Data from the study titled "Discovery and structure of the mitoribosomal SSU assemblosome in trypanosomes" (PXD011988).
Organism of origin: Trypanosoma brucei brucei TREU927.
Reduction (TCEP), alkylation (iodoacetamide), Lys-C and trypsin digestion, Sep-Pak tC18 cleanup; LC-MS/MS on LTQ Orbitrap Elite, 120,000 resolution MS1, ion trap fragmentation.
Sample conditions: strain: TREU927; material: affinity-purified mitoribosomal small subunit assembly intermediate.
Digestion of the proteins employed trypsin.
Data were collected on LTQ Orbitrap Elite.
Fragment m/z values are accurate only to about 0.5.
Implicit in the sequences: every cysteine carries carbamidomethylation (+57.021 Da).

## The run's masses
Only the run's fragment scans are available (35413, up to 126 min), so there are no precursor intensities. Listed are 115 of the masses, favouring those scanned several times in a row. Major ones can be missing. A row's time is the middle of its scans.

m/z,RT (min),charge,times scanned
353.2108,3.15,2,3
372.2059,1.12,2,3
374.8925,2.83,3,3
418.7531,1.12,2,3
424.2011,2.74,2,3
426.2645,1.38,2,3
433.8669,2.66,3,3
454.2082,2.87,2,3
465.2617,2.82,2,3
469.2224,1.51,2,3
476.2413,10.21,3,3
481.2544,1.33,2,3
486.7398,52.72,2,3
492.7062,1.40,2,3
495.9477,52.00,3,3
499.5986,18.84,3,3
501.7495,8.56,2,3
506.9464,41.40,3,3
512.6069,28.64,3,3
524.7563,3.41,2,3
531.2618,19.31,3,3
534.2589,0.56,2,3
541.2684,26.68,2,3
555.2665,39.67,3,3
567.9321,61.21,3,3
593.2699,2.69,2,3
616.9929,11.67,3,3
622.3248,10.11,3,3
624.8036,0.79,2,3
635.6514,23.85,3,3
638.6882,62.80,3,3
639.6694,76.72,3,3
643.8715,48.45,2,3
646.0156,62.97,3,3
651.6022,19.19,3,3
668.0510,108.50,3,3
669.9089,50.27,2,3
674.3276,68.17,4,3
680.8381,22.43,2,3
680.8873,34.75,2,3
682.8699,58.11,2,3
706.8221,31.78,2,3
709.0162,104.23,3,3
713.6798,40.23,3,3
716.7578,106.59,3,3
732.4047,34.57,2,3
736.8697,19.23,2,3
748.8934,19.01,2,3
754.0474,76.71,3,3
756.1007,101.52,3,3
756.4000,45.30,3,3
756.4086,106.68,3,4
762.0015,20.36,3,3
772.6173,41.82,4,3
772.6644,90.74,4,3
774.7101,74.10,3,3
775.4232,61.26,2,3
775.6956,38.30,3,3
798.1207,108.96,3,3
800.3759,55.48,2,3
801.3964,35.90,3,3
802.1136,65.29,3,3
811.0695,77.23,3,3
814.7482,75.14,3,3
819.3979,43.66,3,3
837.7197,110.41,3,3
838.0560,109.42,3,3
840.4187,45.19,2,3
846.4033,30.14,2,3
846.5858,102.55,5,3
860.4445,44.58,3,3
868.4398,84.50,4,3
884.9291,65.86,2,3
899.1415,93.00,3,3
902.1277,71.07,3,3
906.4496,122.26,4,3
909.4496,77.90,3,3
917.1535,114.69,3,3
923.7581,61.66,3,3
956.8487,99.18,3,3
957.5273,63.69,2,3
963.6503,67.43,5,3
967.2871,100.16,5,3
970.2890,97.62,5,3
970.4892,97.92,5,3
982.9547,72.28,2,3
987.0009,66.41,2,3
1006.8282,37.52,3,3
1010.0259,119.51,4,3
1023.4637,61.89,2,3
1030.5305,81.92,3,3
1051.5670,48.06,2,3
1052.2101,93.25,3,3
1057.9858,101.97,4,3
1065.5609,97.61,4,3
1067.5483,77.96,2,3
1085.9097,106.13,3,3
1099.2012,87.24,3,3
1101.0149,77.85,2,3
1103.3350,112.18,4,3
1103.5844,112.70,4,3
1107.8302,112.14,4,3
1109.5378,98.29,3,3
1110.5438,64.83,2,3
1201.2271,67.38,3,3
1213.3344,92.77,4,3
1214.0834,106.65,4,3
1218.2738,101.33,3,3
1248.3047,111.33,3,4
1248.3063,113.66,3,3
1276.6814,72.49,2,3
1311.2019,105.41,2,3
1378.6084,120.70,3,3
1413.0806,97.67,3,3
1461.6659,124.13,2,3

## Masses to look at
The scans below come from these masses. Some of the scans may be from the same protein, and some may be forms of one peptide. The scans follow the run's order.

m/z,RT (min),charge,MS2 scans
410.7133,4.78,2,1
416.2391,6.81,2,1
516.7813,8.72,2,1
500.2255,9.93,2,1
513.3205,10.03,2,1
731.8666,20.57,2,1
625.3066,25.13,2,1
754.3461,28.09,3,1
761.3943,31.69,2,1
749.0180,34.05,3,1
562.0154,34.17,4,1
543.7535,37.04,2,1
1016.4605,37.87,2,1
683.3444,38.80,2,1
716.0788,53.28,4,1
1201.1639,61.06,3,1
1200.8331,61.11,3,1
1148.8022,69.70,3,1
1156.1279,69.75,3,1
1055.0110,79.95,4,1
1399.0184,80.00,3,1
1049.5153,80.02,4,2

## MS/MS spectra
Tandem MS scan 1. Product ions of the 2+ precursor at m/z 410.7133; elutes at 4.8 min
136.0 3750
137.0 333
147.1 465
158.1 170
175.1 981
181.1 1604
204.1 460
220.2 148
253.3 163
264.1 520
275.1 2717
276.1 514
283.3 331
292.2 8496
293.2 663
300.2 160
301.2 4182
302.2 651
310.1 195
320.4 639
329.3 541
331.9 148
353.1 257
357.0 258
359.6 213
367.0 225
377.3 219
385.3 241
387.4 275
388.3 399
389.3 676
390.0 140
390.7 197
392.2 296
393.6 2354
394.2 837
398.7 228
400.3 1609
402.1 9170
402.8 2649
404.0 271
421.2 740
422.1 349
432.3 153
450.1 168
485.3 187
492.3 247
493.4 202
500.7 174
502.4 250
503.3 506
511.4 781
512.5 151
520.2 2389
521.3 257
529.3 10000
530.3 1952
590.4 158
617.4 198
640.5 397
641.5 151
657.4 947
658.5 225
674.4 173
Putative peptide: YQEVPGK (prob. 99%)
Marked peaks: 147.1 (y(1)+); 204.1 (y(2)+); 264.1 (a(2)+); 275.1 (b(2)-NH3+); 283.3 (y(3)-H2O+); 292.2 (b(2)+); 301.2 (y(3)+); 400.3 (y(4)+); 402.1 (precursor-H2O++); 421.2 (b(3)+); 492.3 (a(4)+); 503.3 (b(4)-NH3+); 511.4 (y(5)-H2O+); 512.5 (y(5)-H2O+ iso1); 520.2 (b(4)+); 521.3 (b(4)+ iso1); 529.3 (y(5)+); 530.3 (y(5)+ iso1); 657.4 (y(6)+); 658.5 (y(6)+ iso1)

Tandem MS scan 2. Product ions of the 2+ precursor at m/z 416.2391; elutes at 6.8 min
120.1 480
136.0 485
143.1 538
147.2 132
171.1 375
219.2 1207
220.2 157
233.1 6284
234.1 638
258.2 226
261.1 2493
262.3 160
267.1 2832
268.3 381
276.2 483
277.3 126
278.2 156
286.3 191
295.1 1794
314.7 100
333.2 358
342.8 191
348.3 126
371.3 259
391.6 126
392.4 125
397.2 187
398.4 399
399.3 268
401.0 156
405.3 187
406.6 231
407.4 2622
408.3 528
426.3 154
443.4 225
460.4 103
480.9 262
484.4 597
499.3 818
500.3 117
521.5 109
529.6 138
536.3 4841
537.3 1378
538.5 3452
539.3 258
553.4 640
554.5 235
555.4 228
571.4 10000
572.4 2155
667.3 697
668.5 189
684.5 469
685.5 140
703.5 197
Putative peptide: FISISHK (prob. 80%); other (prob. 20%)
Marked peaks: 233.1 (a(2)+); 261.1 (b(2)+); 267.1 (y(2)-NH3+); 371.3 (y(3)+); 407.4 (precursor-H2O++); 443.4 (b(4)-H2O+); 484.4 (y(4)+); 553.4 (y(5)-H2O+); 571.4 (y(5)+); 572.4 (y(5)+ iso1); 684.5 (y(6)+)

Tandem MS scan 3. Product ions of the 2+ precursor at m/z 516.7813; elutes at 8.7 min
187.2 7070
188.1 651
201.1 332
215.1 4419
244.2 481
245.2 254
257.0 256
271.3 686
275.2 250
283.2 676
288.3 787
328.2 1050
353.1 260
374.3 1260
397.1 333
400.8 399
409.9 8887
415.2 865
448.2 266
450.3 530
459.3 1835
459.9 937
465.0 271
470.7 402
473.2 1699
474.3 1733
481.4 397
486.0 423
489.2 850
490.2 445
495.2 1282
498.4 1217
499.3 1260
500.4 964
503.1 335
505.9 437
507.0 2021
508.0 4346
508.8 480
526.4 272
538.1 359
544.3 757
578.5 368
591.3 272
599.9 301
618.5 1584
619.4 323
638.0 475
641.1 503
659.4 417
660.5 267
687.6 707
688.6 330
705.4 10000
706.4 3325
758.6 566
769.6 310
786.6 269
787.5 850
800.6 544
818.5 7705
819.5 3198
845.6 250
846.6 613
Putative peptide: DVLSEDVKK (prob. 99%)
Marked peaks: 187.2 (a(2)+); 215.1 (b(2)+); 275.2 (y(2)+); 328.2 (b(3)+); 374.3 (y(3)+); 409.9 (y(7)++); 415.2 (b(4)+); 459.3 (y(8)++); 508.0 (precursor-H2O++); 526.4 (b(5)-H2O+); 544.3 (b(5)+); 618.5 (y(5)+); 619.4 (y(5)+ iso1); 659.4 (b(6)+); 705.4 (y(6)+); 706.4 (y(6)+ iso1); 818.5 (y(7)+); 819.5 (y(7)+ iso1)

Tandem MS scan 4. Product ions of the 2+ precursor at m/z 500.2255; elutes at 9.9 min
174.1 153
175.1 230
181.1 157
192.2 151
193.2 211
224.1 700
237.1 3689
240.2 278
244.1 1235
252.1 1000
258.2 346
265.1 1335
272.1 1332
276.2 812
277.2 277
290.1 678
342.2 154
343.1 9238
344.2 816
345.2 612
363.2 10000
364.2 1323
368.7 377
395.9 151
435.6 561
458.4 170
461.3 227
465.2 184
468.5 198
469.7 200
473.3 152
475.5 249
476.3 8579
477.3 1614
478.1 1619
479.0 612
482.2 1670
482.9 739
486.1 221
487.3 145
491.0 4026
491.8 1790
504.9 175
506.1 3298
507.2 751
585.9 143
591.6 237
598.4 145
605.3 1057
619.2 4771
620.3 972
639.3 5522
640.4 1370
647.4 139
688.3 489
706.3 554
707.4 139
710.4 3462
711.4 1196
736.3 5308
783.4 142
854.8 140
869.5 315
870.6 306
Putative peptide: ECAYLSEK (prob. 99%)
Marked peaks: 258.2 (y(2)-H2O+); 272.1 (b(2)-H2O+); 276.2 (y(2)+); 290.1 (b(2)+); 343.1 (b(3)-H2O+); 363.2 (y(3)+); 364.2 (y(3)+ iso1); 476.3 (y(4)+); 477.3 (y(4)+ iso1); 491.0 (precursor-H2O++); 506.1 (b(4)-H2O+); 619.2 (b(5)-H2O+); 620.3 (b(5)-H2O+ iso1); 639.3 (y(5)+); 640.4 (y(5)+ iso1); 706.3 (b(6)-H2O+); 707.4 (b(6)-H2O+ iso1); 710.4 (y(6)+); 711.4 (y(6)+ iso1)

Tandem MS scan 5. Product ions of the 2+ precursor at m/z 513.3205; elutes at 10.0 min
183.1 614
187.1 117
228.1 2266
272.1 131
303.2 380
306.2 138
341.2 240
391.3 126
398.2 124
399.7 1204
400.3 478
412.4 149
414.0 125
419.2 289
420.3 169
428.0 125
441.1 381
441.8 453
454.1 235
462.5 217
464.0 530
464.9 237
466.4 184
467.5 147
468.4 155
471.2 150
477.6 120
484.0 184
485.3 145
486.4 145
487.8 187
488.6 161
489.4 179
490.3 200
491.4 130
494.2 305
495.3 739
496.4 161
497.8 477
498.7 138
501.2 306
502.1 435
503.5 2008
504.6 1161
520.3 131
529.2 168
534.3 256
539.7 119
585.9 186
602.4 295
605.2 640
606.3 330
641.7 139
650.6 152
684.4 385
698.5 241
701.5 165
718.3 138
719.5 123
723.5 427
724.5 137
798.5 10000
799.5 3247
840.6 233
Putative peptide: VKPVLADVGK (prob. 90%)
Marked peaks: 228.1 (b(2)+); 303.2 (y(3)+); 399.7 (y(8)++); 464.0 (y(9)++); 602.4 (y(6)+); 684.4 (y(7)-NH3+); 723.5 (b(7)+); 724.5 (b(7)+ iso1); 798.5 (y(8)+); 799.5 (y(8)+ iso1)

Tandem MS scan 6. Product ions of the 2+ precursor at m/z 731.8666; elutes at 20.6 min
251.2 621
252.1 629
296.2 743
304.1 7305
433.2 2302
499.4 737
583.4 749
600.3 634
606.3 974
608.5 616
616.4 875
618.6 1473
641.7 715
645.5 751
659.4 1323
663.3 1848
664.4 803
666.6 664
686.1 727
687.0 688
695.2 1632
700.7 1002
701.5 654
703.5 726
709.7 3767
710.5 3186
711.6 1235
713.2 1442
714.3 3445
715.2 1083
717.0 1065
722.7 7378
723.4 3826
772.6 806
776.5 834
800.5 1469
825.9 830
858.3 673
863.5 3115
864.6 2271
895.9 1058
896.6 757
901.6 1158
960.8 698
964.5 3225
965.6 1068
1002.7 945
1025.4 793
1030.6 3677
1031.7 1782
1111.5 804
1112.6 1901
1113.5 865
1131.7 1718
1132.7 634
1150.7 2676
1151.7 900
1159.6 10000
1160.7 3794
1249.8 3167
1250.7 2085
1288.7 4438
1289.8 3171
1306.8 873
Putative peptide: GRVWTSLTEEER (prob. 99%)
Marked peaks: 296.2 (b(3)-NH3+); 304.1 (y(2)+); 433.2 (y(3)+); 499.4 (b(4)+); 583.4 (b(5)-NH3+); 600.3 (b(5)+); 616.4 (y(10)-H2O++); 659.4 (a(6)+); 663.3 (y(5)+); 664.4 (y(5)+ iso1); 703.5 (y(11)++); 722.7 (precursor-H2O++); 776.5 (y(6)+); 800.5 (b(7)+); 863.5 (y(7)+); 901.6 (b(8)+); 964.5 (y(8)+); 965.6 (y(8)+ iso1); 1030.6 (b(9)+); 1031.7 (b(9)+ iso1); 1150.7 (y(9)+); 1151.7 (y(9)+ iso1); 1159.6 (b(10)+); 1160.7 (b(10)+ iso1); 1249.8 (y(10)+); 1250.7 (y(10)+ iso1); 1288.7 (b(11)+); 1289.8 (b(11)+ iso1)

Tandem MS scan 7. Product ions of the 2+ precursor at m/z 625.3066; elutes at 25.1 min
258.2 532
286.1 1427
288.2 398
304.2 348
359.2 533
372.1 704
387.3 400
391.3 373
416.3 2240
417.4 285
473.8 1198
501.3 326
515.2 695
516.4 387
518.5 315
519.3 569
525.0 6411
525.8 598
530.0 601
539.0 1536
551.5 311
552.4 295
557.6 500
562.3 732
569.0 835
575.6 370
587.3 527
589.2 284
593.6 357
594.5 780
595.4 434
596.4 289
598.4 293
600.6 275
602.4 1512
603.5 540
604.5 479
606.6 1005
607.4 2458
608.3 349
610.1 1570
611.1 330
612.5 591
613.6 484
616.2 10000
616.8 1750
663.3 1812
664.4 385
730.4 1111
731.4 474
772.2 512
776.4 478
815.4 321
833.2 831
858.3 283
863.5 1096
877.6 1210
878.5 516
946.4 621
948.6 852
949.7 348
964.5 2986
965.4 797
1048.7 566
Compared with scan 6, this peptide measures about 213.12 Da lighter. Shared peaks include scan 6's y(2)+, y(5)+, y(6)+, y(7)+ and y(8)+. Moved by the same mass: scan 6's b(4)+ to 286.1 (b(2)+ here), b(5)+ to 387.3 (b(3)+ here), b(7)+ to 587.3 (b(5)+ here).
Putative peptide: VWTSLTEEER (prob. 99%)
Marked peaks: 258.2 (a(2)+); 286.1 (b(2)+); 304.2 (y(2)+); 359.2 (a(3)+); 387.3 (b(3)+); 416.3 (y(3)-NH3+); 417.4 (y(3)-NH3+ iso1); 473.8 (y(8)-H2O++); 562.3 (y(4)+); 587.3 (b(5)+); 616.2 (precursor-H2O++); 663.3 (y(5)+); 664.4 (y(5)+ iso1); 776.4 (y(6)+); 863.5 (y(7)+); 964.5 (y(8)+); 965.4 (y(8)+ iso1)

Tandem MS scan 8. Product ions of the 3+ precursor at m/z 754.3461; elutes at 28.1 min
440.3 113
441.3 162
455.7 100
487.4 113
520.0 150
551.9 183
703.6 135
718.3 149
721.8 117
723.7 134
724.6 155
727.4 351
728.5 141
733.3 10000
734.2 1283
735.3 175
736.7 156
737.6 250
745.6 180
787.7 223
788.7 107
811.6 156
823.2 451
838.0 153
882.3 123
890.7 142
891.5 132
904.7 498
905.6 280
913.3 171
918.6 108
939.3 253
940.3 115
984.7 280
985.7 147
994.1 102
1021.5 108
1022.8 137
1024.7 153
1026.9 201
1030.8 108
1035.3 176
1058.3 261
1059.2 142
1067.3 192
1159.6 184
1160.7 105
Putative peptide: GRVWTSLTEEEREAYCM(+15.99)K (prob. 90%)
Marked peaks: 904.7 (b(15)++); 984.7 (b(16)++); 1058.3 (b(17)++)

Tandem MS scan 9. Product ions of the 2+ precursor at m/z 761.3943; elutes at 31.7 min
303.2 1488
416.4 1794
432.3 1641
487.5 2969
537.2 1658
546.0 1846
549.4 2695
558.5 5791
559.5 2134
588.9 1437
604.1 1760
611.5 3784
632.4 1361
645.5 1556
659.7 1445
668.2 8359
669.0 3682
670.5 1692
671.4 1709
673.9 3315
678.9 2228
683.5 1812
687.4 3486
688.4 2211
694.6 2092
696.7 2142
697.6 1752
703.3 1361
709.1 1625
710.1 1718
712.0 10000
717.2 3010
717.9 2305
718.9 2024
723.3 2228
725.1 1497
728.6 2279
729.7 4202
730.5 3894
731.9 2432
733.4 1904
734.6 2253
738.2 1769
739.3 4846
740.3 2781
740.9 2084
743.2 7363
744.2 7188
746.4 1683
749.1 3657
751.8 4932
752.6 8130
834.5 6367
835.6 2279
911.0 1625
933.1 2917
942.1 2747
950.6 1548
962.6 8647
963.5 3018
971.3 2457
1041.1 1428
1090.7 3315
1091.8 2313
Putative peptide: VSNMQQFEAALKR (prob. 99%)
Marked peaks: 303.2 (y(2)+); 416.4 (y(3)+); 432.3 (b(4)+); 487.5 (y(4)+); 546.0 (y(9)++); 558.5 (y(5)+); 559.5 (y(5)+ iso1); 611.5 (y(10)++); 671.4 (b(6)-NH3+); 687.4 (y(6)+); 712.0 (y(12)++); 752.6 (precursor-H2O++); 834.5 (y(7)+); 835.6 (y(7)+ iso1); 962.6 (y(8)+); 963.5 (y(8)+ iso1); 1090.7 (y(9)+); 1091.8 (y(9)+ iso1)

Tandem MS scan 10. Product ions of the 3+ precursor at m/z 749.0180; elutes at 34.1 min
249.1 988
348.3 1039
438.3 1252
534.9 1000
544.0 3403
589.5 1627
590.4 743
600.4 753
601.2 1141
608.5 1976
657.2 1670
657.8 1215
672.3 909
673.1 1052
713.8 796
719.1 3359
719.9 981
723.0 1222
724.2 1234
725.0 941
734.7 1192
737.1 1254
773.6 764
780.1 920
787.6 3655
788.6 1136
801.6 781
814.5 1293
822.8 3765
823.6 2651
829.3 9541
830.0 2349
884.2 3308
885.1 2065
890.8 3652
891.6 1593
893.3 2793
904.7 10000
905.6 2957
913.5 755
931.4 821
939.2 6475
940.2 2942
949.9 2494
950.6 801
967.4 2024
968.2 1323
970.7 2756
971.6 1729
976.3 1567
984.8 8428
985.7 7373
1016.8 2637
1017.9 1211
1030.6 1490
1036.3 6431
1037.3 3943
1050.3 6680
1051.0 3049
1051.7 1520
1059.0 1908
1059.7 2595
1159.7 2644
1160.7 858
Relative to scan 8, this peptide measures about 15.98 Da lighter. The peaks in common include that scan's b(15)++ and b(16)++. Shifted by that mass, divided by the ion's charge: that scan's b(17)++ to 1050.3.
Putative peptide: GRVWTSLTEEEREAYCMK (prob. 99%)
Marked peaks: 438.3 (y(3)+); 544.0 (y(8)++); 600.4 (b(5)+); 601.2 (y(4)+); 608.5 (y(9)++); 672.3 (y(5)+); 673.1 (y(10)++); 713.8 (b(12)-H2O++); 723.0 (b(12)++); 780.1 (y(12)++); 787.6 (b(13)++); 801.6 (y(6)+); 822.8 (b(14)++); 904.7 (b(15)++); 967.4 (y(15)++); 984.8 (b(16)++); 1016.8 (y(16)++); 1030.6 (b(9)+); 1050.3 (b(17)++); 1159.7 (b(10)+); 1160.7 (b(10)+ iso1)

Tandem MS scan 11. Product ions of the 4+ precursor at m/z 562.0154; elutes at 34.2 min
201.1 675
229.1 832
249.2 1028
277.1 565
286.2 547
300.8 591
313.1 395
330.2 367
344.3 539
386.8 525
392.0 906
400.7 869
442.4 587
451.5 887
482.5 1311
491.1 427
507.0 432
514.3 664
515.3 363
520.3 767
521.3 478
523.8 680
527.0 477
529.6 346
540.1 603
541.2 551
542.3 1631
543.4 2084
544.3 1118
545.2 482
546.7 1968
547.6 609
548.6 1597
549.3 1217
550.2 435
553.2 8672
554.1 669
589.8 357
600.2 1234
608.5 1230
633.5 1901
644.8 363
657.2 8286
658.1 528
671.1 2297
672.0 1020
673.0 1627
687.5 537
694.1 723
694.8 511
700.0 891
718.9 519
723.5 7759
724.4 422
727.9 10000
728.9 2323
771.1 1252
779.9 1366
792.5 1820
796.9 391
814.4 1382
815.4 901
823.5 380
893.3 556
Same neutral mass as scan 10, in a different charge state and at about the same time. Recurring here: scan 10's b(5)+, y(9)++, y(10)++ and y(12)++.
Putative peptide: GRVWTSLTEEEREAYCMK (prob. 99%)
Marked peaks: 313.1 (b(3)+); 451.5 (b(8)++); 482.5 (b(12)+++ or y(11)+++); 549.3 (y(13)+++ or b(14)+++); 600.2 (b(5)+); 608.5 (y(9)++); 644.8 (b(11)++); 673.0 (y(10)++); 687.5 (b(6)+); 723.5 (y(11)++); 771.1 (y(12)-H2O++); 779.9 (y(12)++)

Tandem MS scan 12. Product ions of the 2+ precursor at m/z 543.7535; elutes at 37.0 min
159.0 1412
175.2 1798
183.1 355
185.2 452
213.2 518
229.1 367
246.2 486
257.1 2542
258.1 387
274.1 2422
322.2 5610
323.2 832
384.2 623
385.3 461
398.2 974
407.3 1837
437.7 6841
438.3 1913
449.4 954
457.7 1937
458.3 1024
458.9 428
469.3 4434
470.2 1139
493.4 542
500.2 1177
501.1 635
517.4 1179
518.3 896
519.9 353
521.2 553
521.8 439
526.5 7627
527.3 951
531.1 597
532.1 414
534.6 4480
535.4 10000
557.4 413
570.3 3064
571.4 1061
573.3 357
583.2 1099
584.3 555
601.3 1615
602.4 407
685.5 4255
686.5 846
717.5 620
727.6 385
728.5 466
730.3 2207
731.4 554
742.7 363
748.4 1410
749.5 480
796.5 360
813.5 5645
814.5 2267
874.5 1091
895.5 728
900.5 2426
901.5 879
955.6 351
Putative peptide: WSQDTFFR (prob. 99%)
Marked peaks: 175.2 (y(1)+); 246.2 (a(2)+); 257.1 (b(2)-NH3+); 274.1 (b(2)+); 322.2 (y(2)+); 384.2 (b(3)-H2O+); 398.2 (y(6)-H2O++); 407.3 (y(6)++); 469.3 (y(3)+); 470.2 (y(3)+ iso1); 500.2 (b(4)-NH3+); 517.4 (b(4)+); 534.6 (precursor-H2O++); 570.3 (y(4)+); 571.4 (y(4)+ iso1); 601.3 (b(5)-NH3+); 602.4 (b(5)-NH3+ iso1); 685.5 (y(5)+); 686.5 (y(5)+ iso1); 748.4 (b(6)-NH3+); 749.5 (b(6)-NH3+ iso1); 796.5 (y(6)-NH3+); 813.5 (y(6)+); 814.5 (y(6)+ iso1); 895.5 (b(7)-NH3+); 900.5 (y(7)+); 901.5 (y(7)+ iso1)

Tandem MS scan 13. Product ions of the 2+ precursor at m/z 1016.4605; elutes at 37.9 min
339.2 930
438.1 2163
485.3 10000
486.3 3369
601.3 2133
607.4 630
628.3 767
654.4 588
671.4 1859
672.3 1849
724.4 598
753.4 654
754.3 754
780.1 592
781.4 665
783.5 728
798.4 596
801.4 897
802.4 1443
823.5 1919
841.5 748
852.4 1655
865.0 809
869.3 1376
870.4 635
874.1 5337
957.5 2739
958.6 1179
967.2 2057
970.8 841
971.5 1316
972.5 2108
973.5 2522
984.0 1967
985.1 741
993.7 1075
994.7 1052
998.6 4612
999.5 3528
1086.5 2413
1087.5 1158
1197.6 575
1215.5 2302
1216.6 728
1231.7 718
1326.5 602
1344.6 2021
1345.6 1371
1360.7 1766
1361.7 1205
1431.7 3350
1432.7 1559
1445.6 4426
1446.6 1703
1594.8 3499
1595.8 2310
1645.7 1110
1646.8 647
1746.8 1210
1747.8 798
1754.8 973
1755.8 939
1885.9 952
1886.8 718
Against scan 10, the neutral mass is about 213.13 Da lighter. Recurring here: scan 10's y(3)+, y(4)+, y(5)+, y(6)+, y(12)++ and y(15)++.
Putative peptide: VWTSLTEEEREAYCMK (prob. 99%)
Marked peaks: 438.1 (y(3)+); 601.3 (y(4)+); 607.4 (b(10)-H2O++); 654.4 (y(5)-H2O+); 671.4 (b(6)-NH3+); 672.3 (y(5)+); 780.1 (y(12)++); 801.4 (y(6)+); 823.5 (y(13)++); 865.0 (y(14)-H2O++); 874.1 (y(14)++); 957.5 (y(7)+); 958.6 (y(7)+ iso1); 967.2 (y(15)++); 1086.5 (y(8)+); 1087.5 (y(8)+ iso1); 1197.6 (y(9)-H2O+); 1215.5 (y(9)+); 1216.6 (y(9)+ iso1); 1231.7 (b(10)+); 1326.5 (y(10)-H2O+); 1344.6 (y(10)+); 1345.6 (y(10)+ iso1); 1360.7 (b(11)+); 1361.7 (b(11)+ iso1); 1431.7 (b(12)+); 1432.7 (b(12)+ iso1); 1445.6 (y(11)+); 1446.6 (y(11)+ iso1); 1594.8 (b(13)+); 1595.8 (b(13)+ iso1); 1645.7 (y(13)+); 1646.8 (y(13)+ iso1); 1746.8 (y(14)+); 1747.8 (y(14)+ iso1); 1754.8 (b(14)+); 1755.8 (b(14)+ iso1); 1885.9 (b(15)+); 1886.8 (b(15)+ iso1)

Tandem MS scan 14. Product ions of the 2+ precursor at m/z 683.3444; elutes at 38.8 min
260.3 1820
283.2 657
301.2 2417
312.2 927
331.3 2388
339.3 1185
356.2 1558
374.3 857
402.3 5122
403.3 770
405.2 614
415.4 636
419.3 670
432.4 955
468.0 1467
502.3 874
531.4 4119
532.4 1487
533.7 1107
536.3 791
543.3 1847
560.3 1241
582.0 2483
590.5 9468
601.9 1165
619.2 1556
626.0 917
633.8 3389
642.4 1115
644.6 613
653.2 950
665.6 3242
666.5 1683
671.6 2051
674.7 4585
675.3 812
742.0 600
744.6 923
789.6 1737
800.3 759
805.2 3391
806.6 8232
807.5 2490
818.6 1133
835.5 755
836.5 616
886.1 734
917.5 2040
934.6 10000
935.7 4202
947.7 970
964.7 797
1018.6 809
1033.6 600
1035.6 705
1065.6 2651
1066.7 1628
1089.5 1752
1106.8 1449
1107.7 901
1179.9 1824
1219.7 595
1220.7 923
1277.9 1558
Against scan 9, this peptide measures about 156.10 Da lighter. Recurring here: that scan's b(4)+. Moved by the same mass: scan 9's y(3)+ to 260.3 (y(2)+ here), y(4)+ to 331.3 (y(3)+ here), y(5)+ to 402.3 (y(4)+ here), y(6)+ to 531.4 (y(5)+ here), y(8)+ to 806.6 (y(7)+ here).
Putative peptide: VSNMQQFEAALK (prob. 99%)
Marked peaks: 260.3 (y(2)+); 283.2 (b(3)-H2O+); 301.2 (b(3)+); 331.3 (y(3)+); 402.3 (y(4)+); 403.3 (y(4)+ iso1); 415.4 (b(4)-NH3+); 432.4 (b(4)+); 468.0 (y(8)++); 531.4 (y(5)+); 532.4 (y(5)+ iso1); 543.3 (b(5)-NH3+); 560.3 (b(5)+); 590.5 (y(10)++); 633.8 (y(11)++); 674.7 (precursor-H2O++); 806.6 (y(7)+); 807.5 (y(7)+ iso1); 835.5 (b(7)+); 917.5 (y(8)-NH3+); 934.6 (y(8)+); 935.7 (y(8)+ iso1); 964.7 (b(8)+); 1035.6 (b(9)+); 1065.6 (y(9)+); 1066.7 (y(9)+ iso1); 1089.5 (b(10)-NH3+); 1219.7 (b(11)+)

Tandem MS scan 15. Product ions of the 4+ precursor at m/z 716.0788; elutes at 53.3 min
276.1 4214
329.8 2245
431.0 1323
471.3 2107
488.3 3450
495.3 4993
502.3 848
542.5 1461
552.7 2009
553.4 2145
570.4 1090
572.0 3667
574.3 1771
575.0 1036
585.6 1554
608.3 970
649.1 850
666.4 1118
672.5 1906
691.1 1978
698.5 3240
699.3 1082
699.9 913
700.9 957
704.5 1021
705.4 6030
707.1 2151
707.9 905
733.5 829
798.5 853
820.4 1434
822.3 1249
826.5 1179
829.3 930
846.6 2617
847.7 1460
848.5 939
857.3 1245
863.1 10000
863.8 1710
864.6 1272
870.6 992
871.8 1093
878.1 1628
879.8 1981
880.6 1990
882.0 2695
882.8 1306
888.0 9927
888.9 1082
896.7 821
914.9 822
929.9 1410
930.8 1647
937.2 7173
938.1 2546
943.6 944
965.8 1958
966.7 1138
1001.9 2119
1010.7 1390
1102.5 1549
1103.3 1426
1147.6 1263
Putative peptide: TVANYVGLINSPEVFDDESDRPETR + a calcium ion in place of two protons (+37.947 Da) (site open) (prob. 90%)
Marked peaks: 276.1 (y(2)+); 329.8 (y(5)++); 431.0 (y(7)++); 495.3 (y(8)++); 502.3 (y(4)+); 705.4 (b(7)+); 733.5 (y(12)++); 879.8 (b(16)++); 888.0 (y(23)+++); 937.2 (b(17)++); 965.8 (y(16)++); 1102.5 (b(20)++)

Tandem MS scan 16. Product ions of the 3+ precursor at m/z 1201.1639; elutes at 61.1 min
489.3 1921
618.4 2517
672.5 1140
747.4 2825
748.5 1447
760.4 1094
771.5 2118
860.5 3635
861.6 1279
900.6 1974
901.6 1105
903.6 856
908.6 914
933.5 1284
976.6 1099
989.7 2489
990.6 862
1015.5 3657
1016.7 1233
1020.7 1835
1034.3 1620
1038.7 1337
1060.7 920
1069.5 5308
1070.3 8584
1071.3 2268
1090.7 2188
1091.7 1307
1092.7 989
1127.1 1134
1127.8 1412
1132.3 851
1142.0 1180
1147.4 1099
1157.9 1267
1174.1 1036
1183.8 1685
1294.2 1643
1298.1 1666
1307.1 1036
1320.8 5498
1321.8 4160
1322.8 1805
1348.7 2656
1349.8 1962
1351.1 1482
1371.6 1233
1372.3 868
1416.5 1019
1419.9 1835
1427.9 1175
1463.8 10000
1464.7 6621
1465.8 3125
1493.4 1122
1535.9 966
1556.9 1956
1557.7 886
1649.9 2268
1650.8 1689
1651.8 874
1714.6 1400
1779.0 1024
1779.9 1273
Putative peptide: RQQMQVEDGEFDPMMEDDVDDTELEEWQR selected as M+1 (prob. 15%); RQ(+0.98)QMQVEDGEFDPMMEDDVDDTELEEWQR (prob. 15%); RQQ(+0.98)MQVEDGEFDPMMEDDVDDTELEEWQR (prob. 10%); RQQMQ(+0.98)VEDGEFDPMMEDDVDDTELEEWQR (prob. 10%); other (prob. 50%)
Marked peaks for the leading candidate: 489.3 (y(3)+); 618.4 (y(4)+); 672.5 (b(5)+); 747.4 (y(5)+); 748.5 (y(5)+ iso1); 771.5 (b(6)+); 860.5 (y(6)+); 861.6 (y(6)+ iso1); 900.6 (b(7)+); 901.6 (b(7)+ iso1); 976.6 (b(16)++); 989.7 (y(7)+); 990.6 (y(7)+ iso1); 1015.5 (b(8)+); 1016.7 (b(8)+ iso1); 1034.3 (b(17)++); 1060.7 (y(17)-H2O++); 1069.5 (y(17)++); 1090.7 (y(8)+); 1127.1 (y(18)++); 1132.3 (b(19)-H2O++); 1320.8 (y(10)+); 1321.8 (y(10)+ iso1); 1348.7 (b(11)+); 1349.8 (b(11)+ iso1); 1351.1 (y(22)++); 1419.9 (y(11)+); 1427.9 (b(24)++); 1463.8 (b(12)+); 1464.7 (b(12)+ iso1); 1556.9 (b(26)++); 1649.9 (y(13)+ or b(27)++); 1779.0 (y(14)+); 1779.9 (y(14)+ iso1)

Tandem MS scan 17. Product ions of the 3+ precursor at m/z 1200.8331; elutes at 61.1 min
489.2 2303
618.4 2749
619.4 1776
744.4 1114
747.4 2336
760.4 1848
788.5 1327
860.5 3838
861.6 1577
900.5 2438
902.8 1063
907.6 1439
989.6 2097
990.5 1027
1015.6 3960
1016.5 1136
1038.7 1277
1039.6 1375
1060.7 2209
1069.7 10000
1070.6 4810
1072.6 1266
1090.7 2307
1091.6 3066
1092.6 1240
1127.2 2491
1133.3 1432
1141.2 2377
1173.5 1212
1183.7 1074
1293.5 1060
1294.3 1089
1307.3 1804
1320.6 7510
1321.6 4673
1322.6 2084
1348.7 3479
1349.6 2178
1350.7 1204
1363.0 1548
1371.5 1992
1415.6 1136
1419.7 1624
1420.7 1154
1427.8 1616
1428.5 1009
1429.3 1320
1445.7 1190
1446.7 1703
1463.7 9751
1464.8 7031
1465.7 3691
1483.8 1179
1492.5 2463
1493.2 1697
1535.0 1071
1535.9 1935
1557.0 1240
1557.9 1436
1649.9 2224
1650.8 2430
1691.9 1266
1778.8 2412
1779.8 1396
Putative peptide: RQQMQVEDGEFDPMMEDDVDDTELEEWQR (prob. 99%)
Marked peaks: 489.2 (y(3)+); 618.4 (y(4)+); 747.4 (y(5)+); 860.5 (y(6)+); 861.6 (y(6)+ iso1); 900.5 (b(7)+); 989.6 (y(7)+); 990.5 (y(7)+ iso1); 1015.6 (b(8)+); 1016.5 (b(8)+ iso1); 1069.7 (y(17)++); 1072.6 (b(9)+); 1090.7 (y(8)+); 1091.6 (b(18)++); 1127.2 (y(18)++); 1141.2 (b(19)++); 1293.5 (y(21)++); 1320.6 (y(10)+); 1321.6 (y(10)+ iso1); 1348.7 (b(11)+); 1349.6 (b(11)+ iso1); 1371.5 (b(23)++); 1415.6 (y(23)++); 1419.7 (y(11)+); 1420.7 (y(11)+ iso1); 1427.8 (b(24)++); 1445.7 (b(12)-H2O+); 1446.7 (b(12)-NH3+); 1463.7 (b(12)+); 1464.8 (b(12)+ iso1); 1492.5 (b(25)++); 1557.0 (b(26)++); 1649.9 (y(13)+ or b(27)++); 1691.9 (b(14)+); 1778.8 (y(14)+); 1779.8 (y(14)+ iso1)

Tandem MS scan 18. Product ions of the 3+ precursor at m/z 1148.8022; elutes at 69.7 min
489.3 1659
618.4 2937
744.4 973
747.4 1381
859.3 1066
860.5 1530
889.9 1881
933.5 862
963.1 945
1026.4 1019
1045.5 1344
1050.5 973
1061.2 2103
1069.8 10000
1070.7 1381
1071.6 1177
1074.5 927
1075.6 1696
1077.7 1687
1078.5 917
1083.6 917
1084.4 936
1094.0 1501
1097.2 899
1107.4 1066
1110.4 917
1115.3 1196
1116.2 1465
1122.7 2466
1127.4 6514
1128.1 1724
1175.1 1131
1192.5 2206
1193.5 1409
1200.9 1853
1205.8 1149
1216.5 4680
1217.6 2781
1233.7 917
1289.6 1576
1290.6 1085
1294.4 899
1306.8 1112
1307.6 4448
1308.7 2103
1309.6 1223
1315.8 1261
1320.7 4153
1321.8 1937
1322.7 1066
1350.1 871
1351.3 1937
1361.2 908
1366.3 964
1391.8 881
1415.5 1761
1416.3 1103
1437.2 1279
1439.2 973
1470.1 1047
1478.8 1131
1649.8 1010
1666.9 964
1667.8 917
Relative to scan 17, this peptide measures about 156.09 Da lighter. Shared peaks include scan 17's y(3)+, y(4)+, y(5)+, y(6)+, y(10)+, y(17)++, y(18)++ and y(23)++. Shifted by that mass, divided by the ion's charge: that scan's b(7)+ to 744.4 (b(6)+ here), b(8)+ to 859.3 (b(7)+ here), b(11)+ to 1192.5 (b(10)+ here), b(12)+ to 1307.6 (b(11)+ here), b(26)++ to 1478.8 (b(25)++ here).
Putative peptide: QQMQVEDGEFDPMMEDDVDDTELEEWQR (prob. 99%)
Marked peaks: 489.3 (y(3)+); 618.4 (y(4)+); 744.4 (b(6)+); 747.4 (y(5)+); 859.3 (b(7)+); 860.5 (y(6)+); 1045.5 (b(9)+); 1069.8 (y(17)++); 1127.4 (y(18)++); 1192.5 (b(10)+); 1193.5 (b(10)+ iso1); 1289.6 (b(11)-H2O+); 1307.6 (b(11)+); 1308.7 (b(11)+ iso1); 1320.7 (y(10)+); 1321.8 (y(10)+ iso1); 1351.3 (y(22)++); 1415.5 (y(23)++); 1478.8 (b(25)++); 1649.8 (y(13)+)

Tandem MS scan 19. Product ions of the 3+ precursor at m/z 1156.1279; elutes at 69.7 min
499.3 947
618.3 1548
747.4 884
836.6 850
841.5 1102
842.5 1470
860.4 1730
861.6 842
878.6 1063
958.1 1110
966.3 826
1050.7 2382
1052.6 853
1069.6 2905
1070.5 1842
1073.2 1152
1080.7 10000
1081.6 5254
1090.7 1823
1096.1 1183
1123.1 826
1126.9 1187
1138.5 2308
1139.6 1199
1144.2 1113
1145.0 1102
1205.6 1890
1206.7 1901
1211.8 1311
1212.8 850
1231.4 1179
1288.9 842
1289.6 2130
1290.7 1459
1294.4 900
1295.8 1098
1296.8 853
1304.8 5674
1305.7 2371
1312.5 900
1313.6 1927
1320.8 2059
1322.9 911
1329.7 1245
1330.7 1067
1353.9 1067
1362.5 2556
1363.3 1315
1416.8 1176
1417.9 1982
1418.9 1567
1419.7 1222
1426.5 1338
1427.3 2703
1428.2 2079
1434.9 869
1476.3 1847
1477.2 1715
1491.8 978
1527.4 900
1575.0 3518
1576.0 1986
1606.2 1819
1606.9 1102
Compared with scan 18, this peptide measures about 21.98 Da heavier. Recurring here: that scan's y(4)+, y(5)+, y(6)+ and y(10)+. Moved by the same mass, divided by the ion's charge: scan 18's y(17)++ to 1080.7, y(22)++ to 1362.5, y(23)++ to 1426.5.
Putative peptide: QQMQVEDGEFDPMMEDDVDDTELEEWQR plus a sodium ion in place of a proton (+21.982 Da), site not determined (prob. 90%)
Marked peaks: 499.3 (b(4)-NH3+); 618.3 (y(4)+); 747.4 (y(5)+); 836.6 (y(13)++); 841.5 (b(7)-H2O+); 842.5 (y(6)-H2O+ or b(7)-NH3+); 860.4 (y(6)+); 861.6 (y(6)+ iso1); 966.3 (y(15)++); 1080.7 (y(17)++); 1090.7 (y(8)+); 1205.6 (y(9)+); 1211.8 (y(19)++); 1289.6 (b(11)-H2O+); 1290.7 (b(11)-H2O+ iso1); 1304.8 (y(21)++); 1320.8 (y(10)+); 1362.5 (y(22)++); 1426.5 (y(23)++); 1476.3 (y(24)++)

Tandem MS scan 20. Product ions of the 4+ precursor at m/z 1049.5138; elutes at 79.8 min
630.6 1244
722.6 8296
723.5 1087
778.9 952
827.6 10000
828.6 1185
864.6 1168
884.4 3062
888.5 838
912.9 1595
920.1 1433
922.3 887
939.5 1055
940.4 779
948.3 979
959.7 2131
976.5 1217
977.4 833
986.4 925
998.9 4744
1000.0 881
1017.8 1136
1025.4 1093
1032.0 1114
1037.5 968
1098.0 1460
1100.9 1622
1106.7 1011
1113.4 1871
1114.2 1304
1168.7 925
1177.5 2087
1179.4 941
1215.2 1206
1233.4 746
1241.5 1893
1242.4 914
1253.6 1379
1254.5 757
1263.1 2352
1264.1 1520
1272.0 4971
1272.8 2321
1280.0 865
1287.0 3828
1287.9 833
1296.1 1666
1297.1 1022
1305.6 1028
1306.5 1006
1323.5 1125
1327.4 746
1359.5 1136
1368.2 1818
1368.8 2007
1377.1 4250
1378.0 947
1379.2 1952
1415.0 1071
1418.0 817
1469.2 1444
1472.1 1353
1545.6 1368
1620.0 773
Putative peptide: RASPEAYLAFFDAFQQQTQTQIPLPSPSVWHYEGER (prob. 90%)
Marked peaks: 630.6 (y(10)++); 722.6 (y(12)++); 827.6 (y(14)++); 884.4 (y(15)++); 888.5 (b(8)+); 922.3 (b(16)++); 948.3 (y(16)++); 959.7 (b(9)+); 976.5 (y(7)+); 977.4 (y(7)+ iso1); 986.4 (b(17)++); 998.9 (y(17)++); 1100.9 (b(19)++); 1106.7 (b(10)+); 1113.4 (y(19)++); 1177.5 (y(20)++); 1215.2 (b(21)++); 1241.5 (y(21)++); 1253.6 (b(11)+); 1254.5 (b(11)+ iso1); 1272.0 (b(22)++); 1368.8 (b(12)+); 1377.1 (b(24)++); 1469.2 (b(26)++); 1472.1 (y(25)++); 1545.6 (y(26)++)

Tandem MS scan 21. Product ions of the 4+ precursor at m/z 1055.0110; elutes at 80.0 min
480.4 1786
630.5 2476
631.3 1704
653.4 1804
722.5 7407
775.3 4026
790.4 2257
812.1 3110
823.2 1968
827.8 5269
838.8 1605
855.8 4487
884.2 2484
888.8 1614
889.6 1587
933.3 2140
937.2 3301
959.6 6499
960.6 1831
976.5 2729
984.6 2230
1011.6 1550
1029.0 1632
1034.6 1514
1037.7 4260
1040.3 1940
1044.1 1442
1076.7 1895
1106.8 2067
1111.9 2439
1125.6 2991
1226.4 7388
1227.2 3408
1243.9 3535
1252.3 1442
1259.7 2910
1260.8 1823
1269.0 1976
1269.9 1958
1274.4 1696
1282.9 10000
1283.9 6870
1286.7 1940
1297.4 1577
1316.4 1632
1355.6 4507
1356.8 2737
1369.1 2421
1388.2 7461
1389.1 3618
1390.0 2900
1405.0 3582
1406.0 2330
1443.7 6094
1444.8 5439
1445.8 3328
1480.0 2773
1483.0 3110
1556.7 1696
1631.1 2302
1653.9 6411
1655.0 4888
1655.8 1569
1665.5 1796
Putative peptide: not identified

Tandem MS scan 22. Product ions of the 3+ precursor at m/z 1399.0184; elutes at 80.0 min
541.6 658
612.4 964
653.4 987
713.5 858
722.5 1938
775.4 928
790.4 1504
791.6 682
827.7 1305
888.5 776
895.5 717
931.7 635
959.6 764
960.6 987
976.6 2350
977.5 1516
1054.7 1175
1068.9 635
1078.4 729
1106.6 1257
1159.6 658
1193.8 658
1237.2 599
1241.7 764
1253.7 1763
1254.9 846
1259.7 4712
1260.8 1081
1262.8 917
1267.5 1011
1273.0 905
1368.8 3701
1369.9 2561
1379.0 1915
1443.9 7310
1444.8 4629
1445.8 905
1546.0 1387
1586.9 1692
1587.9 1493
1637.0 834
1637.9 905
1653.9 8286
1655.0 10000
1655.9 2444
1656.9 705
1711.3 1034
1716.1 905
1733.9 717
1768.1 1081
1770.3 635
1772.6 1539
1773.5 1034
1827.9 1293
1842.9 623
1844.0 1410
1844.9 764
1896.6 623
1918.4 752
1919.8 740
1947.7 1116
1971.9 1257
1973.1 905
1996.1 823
Same neutral mass as scan 20, in a different charge state and at about the same time. Recurring here: that scan's b(8)+, b(9)+, b(10)+, b(11)+, b(12)+, y(7)+, y(12)++ and y(14)++.
Putative peptide: RASPEAYLAFFDAFQQQTQTQIPLPSPSVWHYEGER (prob. 99%)
Marked peaks: 612.4 (b(6)+); 653.4 (y(5)+); 722.5 (y(12)++); 775.4 (b(7)+); 790.4 (y(6)+); 827.7 (y(14)++); 888.5 (b(8)+); 959.6 (b(9)+); 976.6 (y(7)+); 977.5 (y(7)+ iso1); 1106.6 (b(10)+); 1253.7 (b(11)+); 1254.9 (b(11)+ iso1); 1259.7 (y(10)+); 1260.8 (y(10)+ iso1); 1262.8 (b(22)-H2O++); 1368.8 (b(12)+); 1369.9 (b(12)+ iso1); 1379.0 (y(23)++); 1443.9 (y(12)+); 1444.8 (y(12)+ iso1); 1586.9 (b(14)+); 1587.9 (b(14)+ iso1); 1637.0 (y(14)-NH3+); 1637.9 (y(14)-NH3+ iso1); 1653.9 (y(14)+); 1711.3 (y(29)++); 1827.9 (y(31)++); 1842.9 (b(16)+); 1996.1 (y(17)+)

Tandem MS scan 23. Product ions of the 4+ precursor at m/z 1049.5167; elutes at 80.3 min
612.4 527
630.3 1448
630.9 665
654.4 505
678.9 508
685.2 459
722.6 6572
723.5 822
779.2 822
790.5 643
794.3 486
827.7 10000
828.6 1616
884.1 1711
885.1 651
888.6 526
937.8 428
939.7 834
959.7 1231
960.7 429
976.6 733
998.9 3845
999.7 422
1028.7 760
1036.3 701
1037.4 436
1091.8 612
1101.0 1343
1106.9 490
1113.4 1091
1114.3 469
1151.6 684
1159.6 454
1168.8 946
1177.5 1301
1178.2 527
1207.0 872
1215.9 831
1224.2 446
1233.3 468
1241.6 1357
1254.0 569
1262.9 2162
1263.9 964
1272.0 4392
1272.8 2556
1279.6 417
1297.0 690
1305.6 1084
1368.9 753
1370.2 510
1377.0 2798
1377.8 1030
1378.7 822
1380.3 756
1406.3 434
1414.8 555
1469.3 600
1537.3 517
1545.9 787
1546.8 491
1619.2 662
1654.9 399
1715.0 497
The same neutral mass as scan 22, at another charge and at about the same time. The peaks in common include that scan's b(6)+, b(8)+, b(9)+, y(6)+ and y(12)++.
Putative peptide: RASPEAYLAFFDAFQQQTQTQIPLPSPSVWHYEGER (prob. 99%)
Marked peaks: 612.4 (b(6)+); 630.3 (y(10)++); 722.6 (y(12)++); 779.2 (y(13)++ or y(20)-H2O+++); 790.5 (y(6)+); 827.7 (y(21)+++ or y(14)++); 884.1 (y(15)++); 888.6 (b(8)+); 959.7 (b(9)+); 960.7 (b(9)+ iso1); 998.9 (y(17)++); 1101.0 (b(19)++); 1113.4 (y(19)++); 1177.5 (y(20)++); 1272.0 (b(22)++); 1305.6 (y(22)++); 1377.0 (b(24)++); 1715.0 (b(15)+)

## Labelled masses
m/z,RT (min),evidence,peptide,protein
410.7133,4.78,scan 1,YQEVPGK,Tb07.13M20.300
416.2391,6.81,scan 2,FISISHK (uncertain),"Tb07.13M20.300, if the peptide is right"
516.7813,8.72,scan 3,DVLSEDVKK,Tb07.13M20.300
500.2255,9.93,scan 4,ECAYLSEK,Tb07.13M20.300
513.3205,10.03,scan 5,VKPVLADVGK,Tb07.13M20.300
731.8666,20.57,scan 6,GRVWTSLTEEER,Tb07.13M20.300
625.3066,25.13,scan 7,VWTSLTEEER,Tb07.13M20.300
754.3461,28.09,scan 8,GRVWTSLTEEEREAYCM(+15.99)K,Tb07.13M20.300
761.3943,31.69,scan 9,VSNMQQFEAALKR,Tb07.13M20.300
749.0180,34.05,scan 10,GRVWTSLTEEEREAYCMK,Tb07.13M20.300
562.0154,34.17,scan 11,GRVWTSLTEEEREAYCMK,Tb07.13M20.300
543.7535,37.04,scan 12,WSQDTFFR,Tb07.13M20.300
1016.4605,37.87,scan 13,VWTSLTEEEREAYCMK,Tb07.13M20.300
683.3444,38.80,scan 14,VSNMQQFEAALK,Tb07.13M20.300
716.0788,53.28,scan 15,"TVANYVGLINSPEVFDDESDRPETR, carrying a calcium ion in place of two protons (+37.947 Da) at an undetermined site",Tb07.13M20.300
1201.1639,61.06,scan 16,RQQMQVEDGEFDPMMEDDVDDTELEEWQR selected as M+1 (only a guess),"Tb07.13M20.300, if the peptide is right"
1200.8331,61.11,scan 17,RQQMQVEDGEFDPMMEDDVDDTELEEWQR,Tb07.13M20.300
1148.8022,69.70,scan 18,QQMQVEDGEFDPMMEDDVDDTELEEWQR,Tb07.13M20.300
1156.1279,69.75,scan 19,QQMQVEDGEFDPMMEDDVDDTELEEWQR with a sodium ion in place of a proton (+21.982 Da); the site is not settled,Tb07.13M20.300
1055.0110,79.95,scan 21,unknown,-
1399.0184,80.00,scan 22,RASPEAYLAFFDAFQQQTQTQIPLPSPSVWHYEGER,Tb07.13M20.300
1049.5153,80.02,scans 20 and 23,RASPEAYLAFFDAFQQQTQTQIPLPSPSVWHYEGER,Tb07.13M20.300

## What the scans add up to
- Scans 1, 3, 4, 5, 6, 7, 8, 9, 10, 11, 12, 13, 14, 15, 17, 18, 19, 20, 22 and 23: 15 peptides of Uncharacterized protein (Tb07.13M20.300, Q57YB5). These scans cover residues 154-194, 200-247, 268-283, 288-297, 309-326 and 330-358 of its 1165 residues. Scans 2 and 16 may belong here too.